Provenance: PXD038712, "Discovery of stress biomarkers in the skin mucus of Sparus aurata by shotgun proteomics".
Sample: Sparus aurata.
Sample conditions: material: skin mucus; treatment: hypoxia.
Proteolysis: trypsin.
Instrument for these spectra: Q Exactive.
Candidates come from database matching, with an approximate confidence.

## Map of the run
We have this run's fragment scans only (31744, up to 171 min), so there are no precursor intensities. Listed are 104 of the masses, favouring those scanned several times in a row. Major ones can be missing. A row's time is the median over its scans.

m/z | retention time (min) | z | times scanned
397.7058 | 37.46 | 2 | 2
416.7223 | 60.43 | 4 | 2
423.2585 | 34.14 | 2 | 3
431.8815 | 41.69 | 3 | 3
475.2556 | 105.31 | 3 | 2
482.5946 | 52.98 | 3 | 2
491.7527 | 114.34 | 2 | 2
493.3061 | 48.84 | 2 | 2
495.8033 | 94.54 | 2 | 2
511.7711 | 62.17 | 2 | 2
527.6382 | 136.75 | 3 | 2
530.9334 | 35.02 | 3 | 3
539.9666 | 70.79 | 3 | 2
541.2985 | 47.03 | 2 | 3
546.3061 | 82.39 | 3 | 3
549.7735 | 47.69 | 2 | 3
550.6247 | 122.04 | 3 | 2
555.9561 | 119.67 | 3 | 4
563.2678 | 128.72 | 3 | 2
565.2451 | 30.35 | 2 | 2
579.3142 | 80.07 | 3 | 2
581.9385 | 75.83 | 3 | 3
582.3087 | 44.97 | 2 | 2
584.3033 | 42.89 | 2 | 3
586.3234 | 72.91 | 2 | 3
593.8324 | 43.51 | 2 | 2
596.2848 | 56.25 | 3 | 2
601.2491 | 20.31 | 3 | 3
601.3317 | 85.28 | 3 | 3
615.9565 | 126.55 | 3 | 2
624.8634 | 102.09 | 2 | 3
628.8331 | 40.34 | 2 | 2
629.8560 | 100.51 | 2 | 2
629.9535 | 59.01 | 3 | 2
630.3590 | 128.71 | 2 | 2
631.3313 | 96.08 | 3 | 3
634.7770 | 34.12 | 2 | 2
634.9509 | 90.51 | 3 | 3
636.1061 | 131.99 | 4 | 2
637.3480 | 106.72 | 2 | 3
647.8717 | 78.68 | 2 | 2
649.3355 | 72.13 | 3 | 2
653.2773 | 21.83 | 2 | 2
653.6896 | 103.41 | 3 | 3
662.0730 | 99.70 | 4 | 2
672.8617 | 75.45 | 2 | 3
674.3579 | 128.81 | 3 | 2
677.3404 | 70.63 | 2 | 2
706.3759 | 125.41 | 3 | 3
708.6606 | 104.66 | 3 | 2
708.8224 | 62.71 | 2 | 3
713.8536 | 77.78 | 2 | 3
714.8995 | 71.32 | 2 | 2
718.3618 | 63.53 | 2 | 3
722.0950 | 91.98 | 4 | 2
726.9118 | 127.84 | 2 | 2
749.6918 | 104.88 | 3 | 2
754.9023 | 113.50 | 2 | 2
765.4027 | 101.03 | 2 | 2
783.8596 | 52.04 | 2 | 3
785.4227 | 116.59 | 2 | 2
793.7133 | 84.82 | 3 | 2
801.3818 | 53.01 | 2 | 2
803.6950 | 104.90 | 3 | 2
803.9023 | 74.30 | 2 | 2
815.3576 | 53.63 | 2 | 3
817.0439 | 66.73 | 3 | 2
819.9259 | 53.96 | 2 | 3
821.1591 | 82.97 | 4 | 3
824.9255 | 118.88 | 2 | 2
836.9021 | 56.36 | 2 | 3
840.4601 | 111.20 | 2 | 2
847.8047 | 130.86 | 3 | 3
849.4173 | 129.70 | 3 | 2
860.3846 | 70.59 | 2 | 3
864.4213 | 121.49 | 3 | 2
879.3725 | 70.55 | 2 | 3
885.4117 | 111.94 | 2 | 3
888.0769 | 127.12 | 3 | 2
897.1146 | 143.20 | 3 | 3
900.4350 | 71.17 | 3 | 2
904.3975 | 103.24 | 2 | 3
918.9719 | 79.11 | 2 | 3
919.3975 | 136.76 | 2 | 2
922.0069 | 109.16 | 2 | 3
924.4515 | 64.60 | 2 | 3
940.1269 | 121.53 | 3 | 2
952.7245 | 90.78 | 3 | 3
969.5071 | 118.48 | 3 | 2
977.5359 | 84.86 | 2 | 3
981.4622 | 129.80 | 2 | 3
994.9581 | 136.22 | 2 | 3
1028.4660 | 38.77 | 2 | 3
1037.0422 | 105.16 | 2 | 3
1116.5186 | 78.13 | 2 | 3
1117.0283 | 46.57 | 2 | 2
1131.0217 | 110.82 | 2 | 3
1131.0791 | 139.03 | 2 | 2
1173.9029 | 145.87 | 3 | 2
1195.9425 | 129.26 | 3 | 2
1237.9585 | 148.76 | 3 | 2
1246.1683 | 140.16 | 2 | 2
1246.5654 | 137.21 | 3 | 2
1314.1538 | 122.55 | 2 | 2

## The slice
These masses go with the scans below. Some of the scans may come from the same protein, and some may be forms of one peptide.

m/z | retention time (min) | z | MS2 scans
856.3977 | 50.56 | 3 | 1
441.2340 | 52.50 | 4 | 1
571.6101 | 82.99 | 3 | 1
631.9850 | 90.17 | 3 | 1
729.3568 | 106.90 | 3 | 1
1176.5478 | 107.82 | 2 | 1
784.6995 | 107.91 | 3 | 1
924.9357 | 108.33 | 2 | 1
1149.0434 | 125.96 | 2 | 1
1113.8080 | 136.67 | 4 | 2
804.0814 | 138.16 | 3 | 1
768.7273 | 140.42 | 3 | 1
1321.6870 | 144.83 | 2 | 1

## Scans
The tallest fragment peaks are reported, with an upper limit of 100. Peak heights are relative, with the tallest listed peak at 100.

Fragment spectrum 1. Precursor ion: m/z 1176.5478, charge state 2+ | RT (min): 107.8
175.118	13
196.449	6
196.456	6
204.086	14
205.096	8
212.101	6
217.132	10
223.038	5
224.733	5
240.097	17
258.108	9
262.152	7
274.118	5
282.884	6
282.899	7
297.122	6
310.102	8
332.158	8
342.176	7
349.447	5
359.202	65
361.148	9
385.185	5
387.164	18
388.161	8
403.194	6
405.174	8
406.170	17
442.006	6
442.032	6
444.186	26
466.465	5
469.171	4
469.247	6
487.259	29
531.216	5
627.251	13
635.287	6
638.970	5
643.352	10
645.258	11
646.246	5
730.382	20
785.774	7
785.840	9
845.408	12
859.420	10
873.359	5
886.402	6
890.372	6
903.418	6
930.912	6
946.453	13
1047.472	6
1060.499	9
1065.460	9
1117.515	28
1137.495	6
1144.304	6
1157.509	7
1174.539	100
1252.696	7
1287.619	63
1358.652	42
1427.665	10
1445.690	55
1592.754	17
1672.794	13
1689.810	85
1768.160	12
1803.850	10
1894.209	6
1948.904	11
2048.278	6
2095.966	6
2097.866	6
Peak annotations: y(1) = 175.118, y(2) = 262.152, y(3) = 359.202, y(4) = 487.259, y(6) = 643.352, y(7) = 730.382, y(8) = 859.420, y(9) = 946.453, y(10) = 1060.499, y(11) = 1117.515, y(12) = 1174.539, y(13) = 1287.619, y(14) = 1358.652, y(15) = 1445.690, y(16) = 1592.754, y(17) = 1689.810, y(17)^2 = 845.408, y(18) = 1803.850, b(2) = 258.108, b(3) = 405.174, b(10) = 1065.460, y(3)-17 = 342.176, y(4)-18 = 469.247, y(12)-17 = 1157.509, y(15)-18 = 1427.665, y(17)-17 = 1672.794, b(2)-18 = 240.097, b(3)-18 = 387.164, b(4)-18 = 444.186, b(5)-18 = 531.216, b(6)-18 = 645.258, b(6)-17 = 646.246, b(8)-17 = 890.372, internal FG = 205.096, internal NP = 212.101, internal PFS = 332.158, internal PFSA = 403.194, internal FGSN = 406.170
Peptide: EQFGSNPFSALGGNSESGVQPSR, very high
Protein: Ubiquilin-4 (UBQLN4, A0A671V679)

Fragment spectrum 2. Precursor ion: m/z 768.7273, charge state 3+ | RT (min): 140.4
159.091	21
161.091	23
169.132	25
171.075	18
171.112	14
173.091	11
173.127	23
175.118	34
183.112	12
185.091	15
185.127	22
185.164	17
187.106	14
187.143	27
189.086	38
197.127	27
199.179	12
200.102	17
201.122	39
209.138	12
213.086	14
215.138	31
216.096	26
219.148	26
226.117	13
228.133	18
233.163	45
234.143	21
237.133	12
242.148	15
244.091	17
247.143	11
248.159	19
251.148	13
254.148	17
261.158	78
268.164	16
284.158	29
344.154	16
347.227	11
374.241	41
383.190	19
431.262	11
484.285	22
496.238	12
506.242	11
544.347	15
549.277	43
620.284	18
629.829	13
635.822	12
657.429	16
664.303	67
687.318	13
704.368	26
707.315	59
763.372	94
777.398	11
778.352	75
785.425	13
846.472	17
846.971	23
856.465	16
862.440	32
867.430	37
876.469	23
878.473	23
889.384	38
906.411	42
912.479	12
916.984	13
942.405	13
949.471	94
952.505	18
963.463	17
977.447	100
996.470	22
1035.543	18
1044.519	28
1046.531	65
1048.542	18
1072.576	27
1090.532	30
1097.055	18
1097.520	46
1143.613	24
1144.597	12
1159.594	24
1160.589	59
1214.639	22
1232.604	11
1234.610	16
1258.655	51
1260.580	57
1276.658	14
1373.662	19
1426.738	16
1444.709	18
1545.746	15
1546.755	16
Peak annotations: y(2) = 248.159, y(4) = 506.242, y(5) = 620.284, y(6) = 707.315, y(7) = 778.352, y(8) = 906.411, y(9) = 977.447, y(10) = 1090.532, y(12) = 1232.604, b(2) = 261.158, b(3) = 374.241, b(5) = 544.347, b(6) = 657.429, b(12) = 1214.639, y(8)-17 = 889.384, a(2) = 233.163, internal GLG = 228.133, internal FLLG = 431.262
Peptide: IFLLGLGDNEAAIAQASNEETK, very high
Protein: Signal recognition particle subunit SRP68 (SRP68, A0A671YGS2)

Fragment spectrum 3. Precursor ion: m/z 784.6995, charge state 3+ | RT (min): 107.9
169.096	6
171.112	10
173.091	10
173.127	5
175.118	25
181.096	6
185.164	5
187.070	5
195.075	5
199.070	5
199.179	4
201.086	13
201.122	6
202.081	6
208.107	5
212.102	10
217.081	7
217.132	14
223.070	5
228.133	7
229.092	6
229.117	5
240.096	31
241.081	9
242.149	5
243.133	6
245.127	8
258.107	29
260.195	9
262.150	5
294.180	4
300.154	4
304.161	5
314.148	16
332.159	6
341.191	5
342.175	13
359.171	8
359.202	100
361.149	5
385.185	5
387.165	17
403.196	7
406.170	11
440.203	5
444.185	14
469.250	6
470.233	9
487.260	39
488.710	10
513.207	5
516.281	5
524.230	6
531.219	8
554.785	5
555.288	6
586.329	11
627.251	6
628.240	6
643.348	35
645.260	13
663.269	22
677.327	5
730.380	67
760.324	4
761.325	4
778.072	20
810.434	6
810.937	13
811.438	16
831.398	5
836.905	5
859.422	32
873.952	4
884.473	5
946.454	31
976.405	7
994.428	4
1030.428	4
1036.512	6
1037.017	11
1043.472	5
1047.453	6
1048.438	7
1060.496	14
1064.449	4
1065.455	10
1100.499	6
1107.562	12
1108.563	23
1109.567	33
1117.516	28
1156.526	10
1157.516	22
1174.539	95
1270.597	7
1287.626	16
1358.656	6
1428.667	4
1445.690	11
The same neutral mass as scan 1, in a different charge state and at about the same time. Recurring here: scan 1's y(8), y(9), y(10), y(11), y(12), y(13), y(14) and y(15).
Peak annotations: y(1) = 175.118, y(2) = 262.150, y(3) = 359.202, y(4) = 487.260, y(5) = 586.329, y(6) = 643.348, y(7) = 730.380, y(8) = 859.422, y(9) = 946.454, y(10) = 1060.496, y(11) = 1117.516, y(12) = 1174.539, y(13) = 1287.626, y(14) = 1358.656, y(15) = 1445.690, b(2) = 258.107, b(6) = 663.269, b(7) = 760.324, b(9) = 994.428, b(10) = 1065.455, y(3)-18 = 341.191, y(3)-17 = 342.175, y(4)-18 = 469.250, y(4)-17 = 470.233, y(10)-17 = 1043.472, y(11)-17 = 1100.499, y(12)-18 = 1156.526, y(12)-17 = 1157.516, y(13)-17 = 1270.597, y(15)-17 = 1428.667, b(2)-18 = 240.096, b(2)-17 = 241.081, b(3)-18 = 387.165, b(4)-18 = 444.185, b(5)-18 = 531.219, b(6)-18 = 645.260, b(9)-18 = 976.405, b(10)-18 = 1047.453, b(10)-17 = 1048.438, internal LG = 171.112, internal SE-18 = 199.070, internal SN = 202.081, internal NP = 212.102, internal SE = 217.081, internal PF-28 = 217.132, internal VQ = 228.133, internal GGN = 229.092, internal ALG = 242.149, internal PF = 245.127, internal PFS-18 = 314.148, internal PFS = 332.159, internal NPF = 359.171, internal PFSA = 403.196, internal FGSN = 406.170, internal PFSAL = 516.281
Peptide: EQFGSNPFSALGGNSESGVQPSR, very high
Protein: Ubiquilin-4 (UBQLN4, A0A671V679)

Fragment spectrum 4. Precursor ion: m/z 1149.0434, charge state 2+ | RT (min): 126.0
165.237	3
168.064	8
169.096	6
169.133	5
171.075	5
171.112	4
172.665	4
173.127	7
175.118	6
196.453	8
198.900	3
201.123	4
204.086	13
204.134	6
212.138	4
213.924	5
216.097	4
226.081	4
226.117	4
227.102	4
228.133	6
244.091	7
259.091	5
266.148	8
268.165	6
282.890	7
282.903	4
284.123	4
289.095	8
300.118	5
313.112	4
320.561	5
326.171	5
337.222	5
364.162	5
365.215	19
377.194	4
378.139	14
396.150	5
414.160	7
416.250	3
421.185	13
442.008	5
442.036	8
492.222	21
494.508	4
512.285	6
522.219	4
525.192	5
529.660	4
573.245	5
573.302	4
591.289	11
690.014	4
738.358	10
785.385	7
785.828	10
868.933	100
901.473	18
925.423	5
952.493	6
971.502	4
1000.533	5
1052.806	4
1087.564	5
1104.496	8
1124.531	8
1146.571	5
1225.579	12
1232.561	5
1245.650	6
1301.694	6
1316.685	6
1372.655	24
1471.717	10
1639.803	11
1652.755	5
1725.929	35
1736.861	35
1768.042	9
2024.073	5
Peak annotations: y(2) = 204.134, y(3) = 364.162, y(4) = 421.185, y(5) = 492.222, y(6) = 591.289, y(7) = 738.358, y(9) = 952.493, y(11) = 1124.531, y(12) = 1225.579, y(13) = 1372.655, y(14) = 1471.717, y(16) = 1639.803, y(17) = 1736.861, y(17)^2 = 868.933, b(2) = 244.091, b(9) = 925.423, b(2)-18 = 226.081, b(3)-18 = 313.112, b(4)-18 = 414.160, a(2) = 216.097, internal PA = 169.096, internal AV = 171.112, internal EP = 227.102, internal VAG = 228.133, internal PPA = 266.148, internal PAV = 268.165, internal AGC(cam) = 289.095, internal PPAV = 365.215, internal PPAVF = 512.285, internal PAVFTG = 573.302
Peptide: ENSTEPPAVFTGDTLFVAGC(cam)GK, very high
Protein: Hydroxyacylglutathione hydrolase, mitochondrial (HAGH, A0A671YDA6)

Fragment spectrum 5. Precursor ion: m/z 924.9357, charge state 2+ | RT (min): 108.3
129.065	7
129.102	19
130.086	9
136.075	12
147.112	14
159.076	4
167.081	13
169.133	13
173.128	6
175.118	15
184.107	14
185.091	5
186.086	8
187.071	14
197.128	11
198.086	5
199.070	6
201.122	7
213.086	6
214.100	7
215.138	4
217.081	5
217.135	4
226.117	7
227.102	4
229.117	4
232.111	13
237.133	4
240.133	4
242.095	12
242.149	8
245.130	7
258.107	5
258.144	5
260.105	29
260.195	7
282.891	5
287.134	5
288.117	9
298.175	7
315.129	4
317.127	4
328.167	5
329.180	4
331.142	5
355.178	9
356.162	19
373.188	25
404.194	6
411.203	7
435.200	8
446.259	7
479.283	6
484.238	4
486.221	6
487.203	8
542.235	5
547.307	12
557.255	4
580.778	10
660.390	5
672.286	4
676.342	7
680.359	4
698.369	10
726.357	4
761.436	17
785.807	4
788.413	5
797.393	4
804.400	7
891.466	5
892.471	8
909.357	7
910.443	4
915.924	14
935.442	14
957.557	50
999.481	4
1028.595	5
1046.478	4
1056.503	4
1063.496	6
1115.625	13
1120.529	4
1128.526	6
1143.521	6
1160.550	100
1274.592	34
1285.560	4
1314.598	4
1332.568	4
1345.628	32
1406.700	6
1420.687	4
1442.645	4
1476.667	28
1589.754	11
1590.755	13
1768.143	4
Peak annotations: y(1) = 175.118, y(3) = 435.200, y(5) = 676.342, y(6) = 804.400, y(7) = 935.442, y(8) = 1063.496, y(9) = 1160.550, y(9)^2 = 580.778, y(10) = 1274.592, y(11) = 1345.628, y(12) = 1476.667, y(13) = 1589.754, b(2) = 260.105, b(3) = 373.188, y(2)-17 = 287.134, y(8)-17 = 1046.478, y(9)-17 = 1143.521, b(2)-18 = 242.095, b(3)-18 = 355.178, b(3)-17 = 356.162, b(4)-18 = 486.221, b(4)-17 = 487.203, b(5)-18 = 557.255, b(6)-17 = 672.286, a(2) = 232.111, precursor-18^2 = 915.924, internal MI-28 = 217.135, internal PQ = 226.117, internal QL = 242.149, internal MI = 245.130, internal MAN = 317.127, internal PQMQQL = 726.357, y(13) 13C = 1590.755
Peptide: QMIMANPQMQQLMER, very high
Protein: Ubiquilin-4 (UBQLN4, A0A671V679)
Probably co-isolated: GAGETTGVVHFEQESESAPVTLTGEIK (3+), giving b(2) = 129.065, y(1) = 147.112, b(3) = 186.086, y(2) = 260.195, b(4) = 315.129, y(4) = 446.259, y(5) = 547.307, y(6) = 660.390, y(7) = 761.436, y(9) = 957.557, y(10) = 1028.595, b(11) = 1056.503, y(11) = 1115.625, b(14) = 1442.645

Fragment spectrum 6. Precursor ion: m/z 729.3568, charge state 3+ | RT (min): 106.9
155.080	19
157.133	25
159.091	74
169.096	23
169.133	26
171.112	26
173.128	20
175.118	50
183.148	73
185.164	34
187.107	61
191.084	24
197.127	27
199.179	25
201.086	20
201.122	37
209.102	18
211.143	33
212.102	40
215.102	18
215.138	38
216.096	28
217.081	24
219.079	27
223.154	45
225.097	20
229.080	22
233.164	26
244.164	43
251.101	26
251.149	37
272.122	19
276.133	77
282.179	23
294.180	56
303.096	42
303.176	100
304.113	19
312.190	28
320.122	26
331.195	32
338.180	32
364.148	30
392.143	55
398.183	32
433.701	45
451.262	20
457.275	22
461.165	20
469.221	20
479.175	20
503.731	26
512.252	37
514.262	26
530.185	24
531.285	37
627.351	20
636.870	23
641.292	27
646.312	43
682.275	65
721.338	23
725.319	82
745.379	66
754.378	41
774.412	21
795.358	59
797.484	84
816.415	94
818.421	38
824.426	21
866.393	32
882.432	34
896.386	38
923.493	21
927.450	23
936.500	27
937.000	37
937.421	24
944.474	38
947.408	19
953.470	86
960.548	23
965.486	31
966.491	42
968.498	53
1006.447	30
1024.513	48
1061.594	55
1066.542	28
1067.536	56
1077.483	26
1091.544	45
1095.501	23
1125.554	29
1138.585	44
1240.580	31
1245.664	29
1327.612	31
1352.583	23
Peak annotations: y(1) = 175.118, y(2) = 303.176, y(4) = 531.285, y(5) = 646.312, y(6) = 745.379, y(7) = 816.415, y(8) = 944.474, y(9) = 1091.544, b(2) = 209.102, b(6) = 682.275, b(7) = 795.358, b(7)^2 = 398.183, b(8) = 866.393, b(8)^2 = 433.701, b(9)^2 = 469.221, b(11) = 1095.501, b(14)^2 = 721.338, y(4)-17 = 514.262, y(8)-17 = 927.450, b(10)-18 = 1006.447, b(10)-18^2 = 503.731, b(11)-18 = 1077.483
Peptide: HATQDELAASAFQAVDLDQR, very high
Protein: Advillin (AVIL, A0A671YD41)

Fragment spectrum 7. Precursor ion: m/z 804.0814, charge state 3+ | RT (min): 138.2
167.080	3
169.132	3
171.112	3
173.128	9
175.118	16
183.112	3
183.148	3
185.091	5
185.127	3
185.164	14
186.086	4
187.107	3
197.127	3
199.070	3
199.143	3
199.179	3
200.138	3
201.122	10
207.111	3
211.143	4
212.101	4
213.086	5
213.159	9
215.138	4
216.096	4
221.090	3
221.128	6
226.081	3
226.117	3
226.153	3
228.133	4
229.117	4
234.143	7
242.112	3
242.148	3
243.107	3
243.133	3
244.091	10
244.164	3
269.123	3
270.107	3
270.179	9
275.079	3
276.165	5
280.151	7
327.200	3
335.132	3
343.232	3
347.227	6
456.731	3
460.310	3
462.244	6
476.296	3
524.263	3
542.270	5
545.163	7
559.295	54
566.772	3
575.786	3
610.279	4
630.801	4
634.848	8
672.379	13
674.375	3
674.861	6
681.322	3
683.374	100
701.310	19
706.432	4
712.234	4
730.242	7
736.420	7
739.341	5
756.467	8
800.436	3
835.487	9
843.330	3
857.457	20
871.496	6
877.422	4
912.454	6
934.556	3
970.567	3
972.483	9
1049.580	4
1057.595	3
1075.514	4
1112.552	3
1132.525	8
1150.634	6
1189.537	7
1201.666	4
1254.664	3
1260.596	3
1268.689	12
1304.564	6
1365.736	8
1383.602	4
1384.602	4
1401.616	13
Peak annotations: y(2) = 234.143, y(3) = 347.227, y(4) = 460.310, y(6) = 736.420, y(7) = 835.487, y(8) = 934.556, y(9) = 1049.580, y(10) = 1150.634, b(2) = 226.153, b(4) = 476.296, b(8) = 912.454, b(8)^2 = 456.731, b(9) = 1075.514, b(10) = 1132.525, b(10)^2 = 566.772, b(11) = 1260.596, b(11)^2 = 630.801, b(12)^2 = 681.322, y(16)-18^2 = 877.422
Peptide: KPLHYASDYGQTDVVEFLISK, high
Protein: Myotrophin (MTPN, A0A671WRJ5)

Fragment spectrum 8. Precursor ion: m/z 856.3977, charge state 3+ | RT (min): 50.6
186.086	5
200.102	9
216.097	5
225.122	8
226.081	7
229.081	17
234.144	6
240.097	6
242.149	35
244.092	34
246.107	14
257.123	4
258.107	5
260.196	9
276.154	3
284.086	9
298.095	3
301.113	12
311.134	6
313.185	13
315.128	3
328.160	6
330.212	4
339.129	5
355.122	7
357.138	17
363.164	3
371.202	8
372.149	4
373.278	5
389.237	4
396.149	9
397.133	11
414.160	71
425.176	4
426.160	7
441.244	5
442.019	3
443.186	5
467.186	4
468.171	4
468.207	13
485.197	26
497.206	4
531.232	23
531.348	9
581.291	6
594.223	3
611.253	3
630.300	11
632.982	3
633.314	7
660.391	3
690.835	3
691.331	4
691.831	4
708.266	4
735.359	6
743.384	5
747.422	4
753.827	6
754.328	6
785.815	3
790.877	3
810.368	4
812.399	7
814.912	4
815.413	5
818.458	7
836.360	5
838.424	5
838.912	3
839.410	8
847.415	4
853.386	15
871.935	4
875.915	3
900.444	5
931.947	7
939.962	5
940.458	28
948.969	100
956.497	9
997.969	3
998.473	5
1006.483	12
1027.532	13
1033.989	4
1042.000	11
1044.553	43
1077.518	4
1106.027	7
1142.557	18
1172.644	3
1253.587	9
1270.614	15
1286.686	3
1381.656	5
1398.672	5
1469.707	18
Peak annotations: y(2) = 260.196, y(3) = 373.278, y(5) = 531.348, y(6) = 660.391, y(7) = 747.422, y(8) = 818.458, y(10) = 1044.553, y(11) = 1172.644, y(12) = 1286.686, y(15)^2 = 814.912, y(16)^2 = 871.935, y(17)^2 = 900.444, y(18)^2 = 948.969, y(19)^2 = 1006.483, y(20)^2 = 1042.000, y(21)^2 = 1077.518, y(22)^2 = 1106.027, b(2) = 229.081, b(3) = 357.138, b(4) = 414.160, b(5) = 485.197, y(10)-17 = 1027.532, y(18)-18^2 = 939.962, y(18)-17^2 = 940.458, y(19)-17^2 = 997.969, b(3)-18 = 339.129, b(4)-18 = 396.149, b(4)-17 = 397.133, b(5)-18 = 467.186, b(5)-17 = 468.171, internal QG = 186.086, internal GAA = 200.102, internal DQ-28 = 216.097, internal DQ = 244.092, internal QGA = 257.123, internal AAD = 258.107, internal DQG = 301.113, internal GAAD = 315.128, internal QGAA = 328.160, internal DQGA = 372.149, internal PGNNN = 497.206, internal PGNNNN = 611.253, y(15)^2 13C = 815.413, y(19)-17^2 13C = 998.473
Peptide: (ac)-ADQGAADPGNNNNNKPEASEGTIIK, high
Protein: Ubiquilin-4 (UBQLN4, A0A671V679)

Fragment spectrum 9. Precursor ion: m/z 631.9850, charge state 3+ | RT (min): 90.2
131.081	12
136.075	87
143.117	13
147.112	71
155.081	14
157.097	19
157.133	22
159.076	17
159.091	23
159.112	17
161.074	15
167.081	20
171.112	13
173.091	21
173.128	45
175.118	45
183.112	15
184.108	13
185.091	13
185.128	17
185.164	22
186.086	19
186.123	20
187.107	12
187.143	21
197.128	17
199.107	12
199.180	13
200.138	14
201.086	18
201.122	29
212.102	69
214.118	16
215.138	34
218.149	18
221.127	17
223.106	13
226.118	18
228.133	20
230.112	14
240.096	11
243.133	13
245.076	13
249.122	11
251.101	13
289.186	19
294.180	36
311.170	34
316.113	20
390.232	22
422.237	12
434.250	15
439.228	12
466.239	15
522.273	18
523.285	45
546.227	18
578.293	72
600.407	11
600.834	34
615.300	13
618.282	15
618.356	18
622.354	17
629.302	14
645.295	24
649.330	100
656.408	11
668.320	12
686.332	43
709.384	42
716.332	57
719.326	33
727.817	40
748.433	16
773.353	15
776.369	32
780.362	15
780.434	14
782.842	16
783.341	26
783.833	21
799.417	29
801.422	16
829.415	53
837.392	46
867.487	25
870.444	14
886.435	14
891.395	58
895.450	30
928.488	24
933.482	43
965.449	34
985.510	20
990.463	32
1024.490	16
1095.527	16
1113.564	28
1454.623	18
Peak annotations: y(1) = 147.112, y(2) = 294.180, y(3) = 422.237, y(4) = 523.285, y(5) = 622.354, y(6) = 709.384, y(8) = 895.450, y(9) = 1024.490, y(10) = 1095.527, b(5) = 615.300, b(6) = 686.332, b(7) = 799.417, b(2)-18 = 226.118, b(6)-18 = 668.320
Peptide: DKEEIAIAEDASVTQFK, very high
Protein: Ubiquilin-4 (UBQLN4, A0A671V679)
Probably co-isolated: GTSYHVAIVGAGMAGMTAAK (3+), giving b(2) = 159.076, y(2) = 218.149, y(3) = 289.186, y(4) = 390.232, b(5) = 546.227, y(6) = 578.293, b(6) = 645.295, y(7) = 649.330, b(7) = 716.332, b(8) = 829.415, y(9) = 837.392, b(9) = 928.488, y(11) = 965.449, b(10) = 985.510, b(12) = 1113.564

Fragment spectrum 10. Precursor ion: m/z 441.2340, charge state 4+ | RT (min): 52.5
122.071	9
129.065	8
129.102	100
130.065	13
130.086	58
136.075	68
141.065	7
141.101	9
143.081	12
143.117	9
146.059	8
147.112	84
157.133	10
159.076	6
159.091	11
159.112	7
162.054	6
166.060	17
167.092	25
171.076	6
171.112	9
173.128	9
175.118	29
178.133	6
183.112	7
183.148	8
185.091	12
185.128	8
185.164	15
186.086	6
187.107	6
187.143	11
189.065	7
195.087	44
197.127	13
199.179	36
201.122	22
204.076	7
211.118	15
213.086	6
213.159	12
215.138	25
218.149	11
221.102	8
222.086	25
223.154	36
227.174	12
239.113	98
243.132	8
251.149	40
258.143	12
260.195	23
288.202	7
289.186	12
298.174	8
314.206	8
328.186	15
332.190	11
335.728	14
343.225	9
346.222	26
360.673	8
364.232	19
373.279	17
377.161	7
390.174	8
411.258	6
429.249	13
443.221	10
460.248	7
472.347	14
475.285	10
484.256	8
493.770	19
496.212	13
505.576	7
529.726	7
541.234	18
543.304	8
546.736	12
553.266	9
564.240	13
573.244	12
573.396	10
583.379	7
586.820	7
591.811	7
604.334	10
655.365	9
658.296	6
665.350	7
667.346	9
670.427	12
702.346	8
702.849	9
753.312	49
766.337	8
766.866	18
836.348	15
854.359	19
Peak annotations: y(1) = 147.112, y(2) = 260.195, y(3) = 373.279, y(3)^2 = 187.143, y(4) = 472.347, y(5) = 573.396, y(6)^2 = 335.728, b(2) = 239.113, b(7)^2 = 390.174, b(9)^2 = 496.212, b(10)^2 = 546.736, y(1)-18 = 129.102, y(1)-17 = 130.086, b(2)-18 = 221.102, a(2) = 211.118, internal PTV = 298.174, internal TVL = 314.206, internal PTVL = 411.258, internal PGDRD = 541.234
Peptide: THPGDRDPDTPTVLIK, very high
Protein: Advillin (AVIL, A0A671YD41)

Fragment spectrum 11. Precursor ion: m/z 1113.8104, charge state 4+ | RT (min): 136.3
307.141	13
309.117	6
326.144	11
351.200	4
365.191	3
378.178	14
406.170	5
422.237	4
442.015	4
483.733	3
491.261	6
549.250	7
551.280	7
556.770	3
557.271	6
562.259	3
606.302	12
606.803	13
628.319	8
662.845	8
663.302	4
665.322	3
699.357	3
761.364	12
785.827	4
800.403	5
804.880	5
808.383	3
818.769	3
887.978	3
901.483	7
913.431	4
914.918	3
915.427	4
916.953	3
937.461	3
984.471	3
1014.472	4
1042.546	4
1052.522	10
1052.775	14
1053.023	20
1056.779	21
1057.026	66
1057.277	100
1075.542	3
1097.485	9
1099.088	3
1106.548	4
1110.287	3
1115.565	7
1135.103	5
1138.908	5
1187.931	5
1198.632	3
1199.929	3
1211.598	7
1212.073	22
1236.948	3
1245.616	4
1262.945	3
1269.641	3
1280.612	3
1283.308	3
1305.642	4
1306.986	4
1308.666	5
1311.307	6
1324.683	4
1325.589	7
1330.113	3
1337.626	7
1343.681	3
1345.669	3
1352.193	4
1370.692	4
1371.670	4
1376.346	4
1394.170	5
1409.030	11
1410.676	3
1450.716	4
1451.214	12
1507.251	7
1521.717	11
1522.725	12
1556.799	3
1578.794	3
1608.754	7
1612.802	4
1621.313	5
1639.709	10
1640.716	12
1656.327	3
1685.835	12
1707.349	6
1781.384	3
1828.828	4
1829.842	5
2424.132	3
Peak annotations: -
Peptide: none found

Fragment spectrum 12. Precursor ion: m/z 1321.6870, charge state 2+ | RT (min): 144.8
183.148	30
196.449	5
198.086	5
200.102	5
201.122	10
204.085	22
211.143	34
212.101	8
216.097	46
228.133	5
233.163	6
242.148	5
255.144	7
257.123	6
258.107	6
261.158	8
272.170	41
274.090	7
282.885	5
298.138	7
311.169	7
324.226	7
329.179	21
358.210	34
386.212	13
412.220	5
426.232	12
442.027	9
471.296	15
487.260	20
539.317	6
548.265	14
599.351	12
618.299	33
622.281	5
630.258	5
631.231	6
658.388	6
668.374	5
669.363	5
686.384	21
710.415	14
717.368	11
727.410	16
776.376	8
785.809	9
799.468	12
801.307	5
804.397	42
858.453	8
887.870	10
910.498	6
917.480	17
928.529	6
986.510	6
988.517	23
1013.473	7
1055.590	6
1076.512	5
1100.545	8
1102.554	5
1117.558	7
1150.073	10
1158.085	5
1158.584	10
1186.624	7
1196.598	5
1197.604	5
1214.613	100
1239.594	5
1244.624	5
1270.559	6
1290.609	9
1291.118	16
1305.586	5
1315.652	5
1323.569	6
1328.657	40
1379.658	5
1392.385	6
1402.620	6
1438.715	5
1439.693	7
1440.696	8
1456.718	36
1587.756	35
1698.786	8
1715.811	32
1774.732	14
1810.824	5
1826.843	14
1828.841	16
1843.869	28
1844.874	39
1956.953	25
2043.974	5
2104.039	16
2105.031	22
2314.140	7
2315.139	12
Peak annotations: y(2) = 272.170, y(3) = 386.212, y(4) = 487.260, y(5) = 618.299, y(6) = 717.368, y(7) = 804.397, y(8) = 917.480, y(9) = 988.517, y(10) = 1117.558, y(11) = 1214.613, y(12) = 1328.657, y(13) = 1456.718, y(14) = 1587.756, y(15) = 1715.811, y(16) = 1843.869, y(17) = 1956.953, y(20) = 2314.140, b(2) = 216.097, b(3) = 329.179, b(4) = 426.232, b(5) = 539.317, b(6) = 686.384, b(7) = 799.468, b(9) = 1055.590, b(10) = 1186.624, y(2)-17 = 255.144, y(11)-18 = 1196.598, y(13)-18 = 1438.715, y(13)-17 = 1439.693, y(15)-17 = 1698.786, y(16)-17 = 1826.843, b(2)-18 = 198.086, b(3)-18 = 311.169, b(6)-18 = 668.374, b(6)-17 = 669.363, b(8)-17 = 910.498, a(6) = 658.388, internal LP-28 = 183.148, internal LS = 201.122, internal LP = 211.143, internal NP = 212.101, internal IF-28 = 233.163, internal QL = 242.148, internal QQ = 257.123, internal IF = 261.158, internal PEA = 298.138, internal LPI = 324.226, internal PIF = 358.210, internal LPIF = 471.296, internal PIFLQ = 599.351, internal PIFLQQ = 727.410, y(11)-18 13C = 1197.604, y(13)-17 13C = 1440.696, y(16) 13C = 1844.874, y(20) 13C = 2315.139
Peptide: SQLPIFLQQMQNPEALSVMTNPR, high
Protein: Ubiquilin-4 (UBQLN4, A0A671V679)

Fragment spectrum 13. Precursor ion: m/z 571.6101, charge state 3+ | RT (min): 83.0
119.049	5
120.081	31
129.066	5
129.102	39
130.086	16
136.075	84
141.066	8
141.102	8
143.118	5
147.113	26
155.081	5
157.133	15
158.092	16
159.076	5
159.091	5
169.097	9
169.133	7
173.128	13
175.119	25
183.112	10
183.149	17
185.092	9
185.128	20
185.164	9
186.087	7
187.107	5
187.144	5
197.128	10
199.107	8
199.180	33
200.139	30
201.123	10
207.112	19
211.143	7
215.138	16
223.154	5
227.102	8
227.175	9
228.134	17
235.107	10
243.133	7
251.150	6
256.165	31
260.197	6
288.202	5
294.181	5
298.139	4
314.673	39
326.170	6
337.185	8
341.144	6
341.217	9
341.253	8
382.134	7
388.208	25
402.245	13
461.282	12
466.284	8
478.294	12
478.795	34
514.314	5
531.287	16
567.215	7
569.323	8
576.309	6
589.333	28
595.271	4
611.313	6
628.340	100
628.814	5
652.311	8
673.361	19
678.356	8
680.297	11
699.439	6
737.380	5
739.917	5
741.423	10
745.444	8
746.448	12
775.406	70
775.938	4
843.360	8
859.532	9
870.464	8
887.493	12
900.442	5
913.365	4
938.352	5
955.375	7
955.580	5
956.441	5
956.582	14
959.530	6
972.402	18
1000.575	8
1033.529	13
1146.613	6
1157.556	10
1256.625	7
Peak annotations: y(1) = 175.119, y(2) = 288.202, y(3) = 402.245, y(4) = 531.287, y(5) = 628.340, y(5)^2 = 314.673, y(6) = 741.423, y(7) = 870.464, y(8) = 1033.529, y(9) = 1146.613, b(2) = 186.087, b(5) = 567.215, b(6) = 680.297, b(7) = 843.360, b(8) = 972.402, y(5)-17 = 611.313, b(8)-17 = 955.375, a(2) = 158.092, internal PEN = 341.144, internal EDH = 382.134, Imm-Y = 136.075
Peptide: NAEDHLYELPENIR, very high
Protein: ANTXR cell adhesion molecule 1 (ANTXR1, A0A671UIM5)
Probably co-isolated: IINIVDTNTHPPTFK (3+), giving y(1) = 147.113, b(2) = 227.175, y(2) = 294.181, b(3) = 341.217, y(5) = 589.333, y(10) = 1157.556, y(11) = 1256.625

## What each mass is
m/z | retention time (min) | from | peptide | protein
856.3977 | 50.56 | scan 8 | (ac)-ADQGAADPGNNNNNKPEASEGTIIK | UBQLN4
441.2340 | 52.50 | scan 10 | THPGDRDPDTPTVLIK | AVIL
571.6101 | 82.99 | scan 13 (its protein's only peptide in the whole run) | NAEDHLYELPENIR | ANTXR1 (rests on one peptide)
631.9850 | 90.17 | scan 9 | DKEEIAIAEDASVTQFK | UBQLN4
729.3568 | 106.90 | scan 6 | HATQDELAASAFQAVDLDQR | AVIL
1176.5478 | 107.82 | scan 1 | EQFGSNPFSALGGNSESGVQPSR | UBQLN4
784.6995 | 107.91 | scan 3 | EQFGSNPFSALGGNSESGVQPSR | UBQLN4
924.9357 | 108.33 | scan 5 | QMIMANPQMQQLMER | UBQLN4
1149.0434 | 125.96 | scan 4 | ENSTEPPAVFTGDTLFVAGC(cam)GK | HAGH
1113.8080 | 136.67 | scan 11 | no label | -
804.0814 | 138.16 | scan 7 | KPLHYASDYGQTDVVEFLISK | MTPN
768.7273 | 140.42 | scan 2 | IFLLGLGDNEAAIAQASNEETK | SRP68
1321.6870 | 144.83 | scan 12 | SQLPIFLQQMQNPEALSVMTNPR | UBQLN4

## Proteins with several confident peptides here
- Scans 1, 3, 5, 8, 9 and 12: 5 peptides of Ubiquilin-4 (UBQLN4, A0A671V679). These scans cover residues 19-43, 51-67, 223-237, 305-327 and 447-469 of its 642 residues.
- Scans 6 and 10: 2 peptides of Advillin (AVIL, A0A671YD41). These scans cover residues 445-464 and 680-695 of its 822 residues.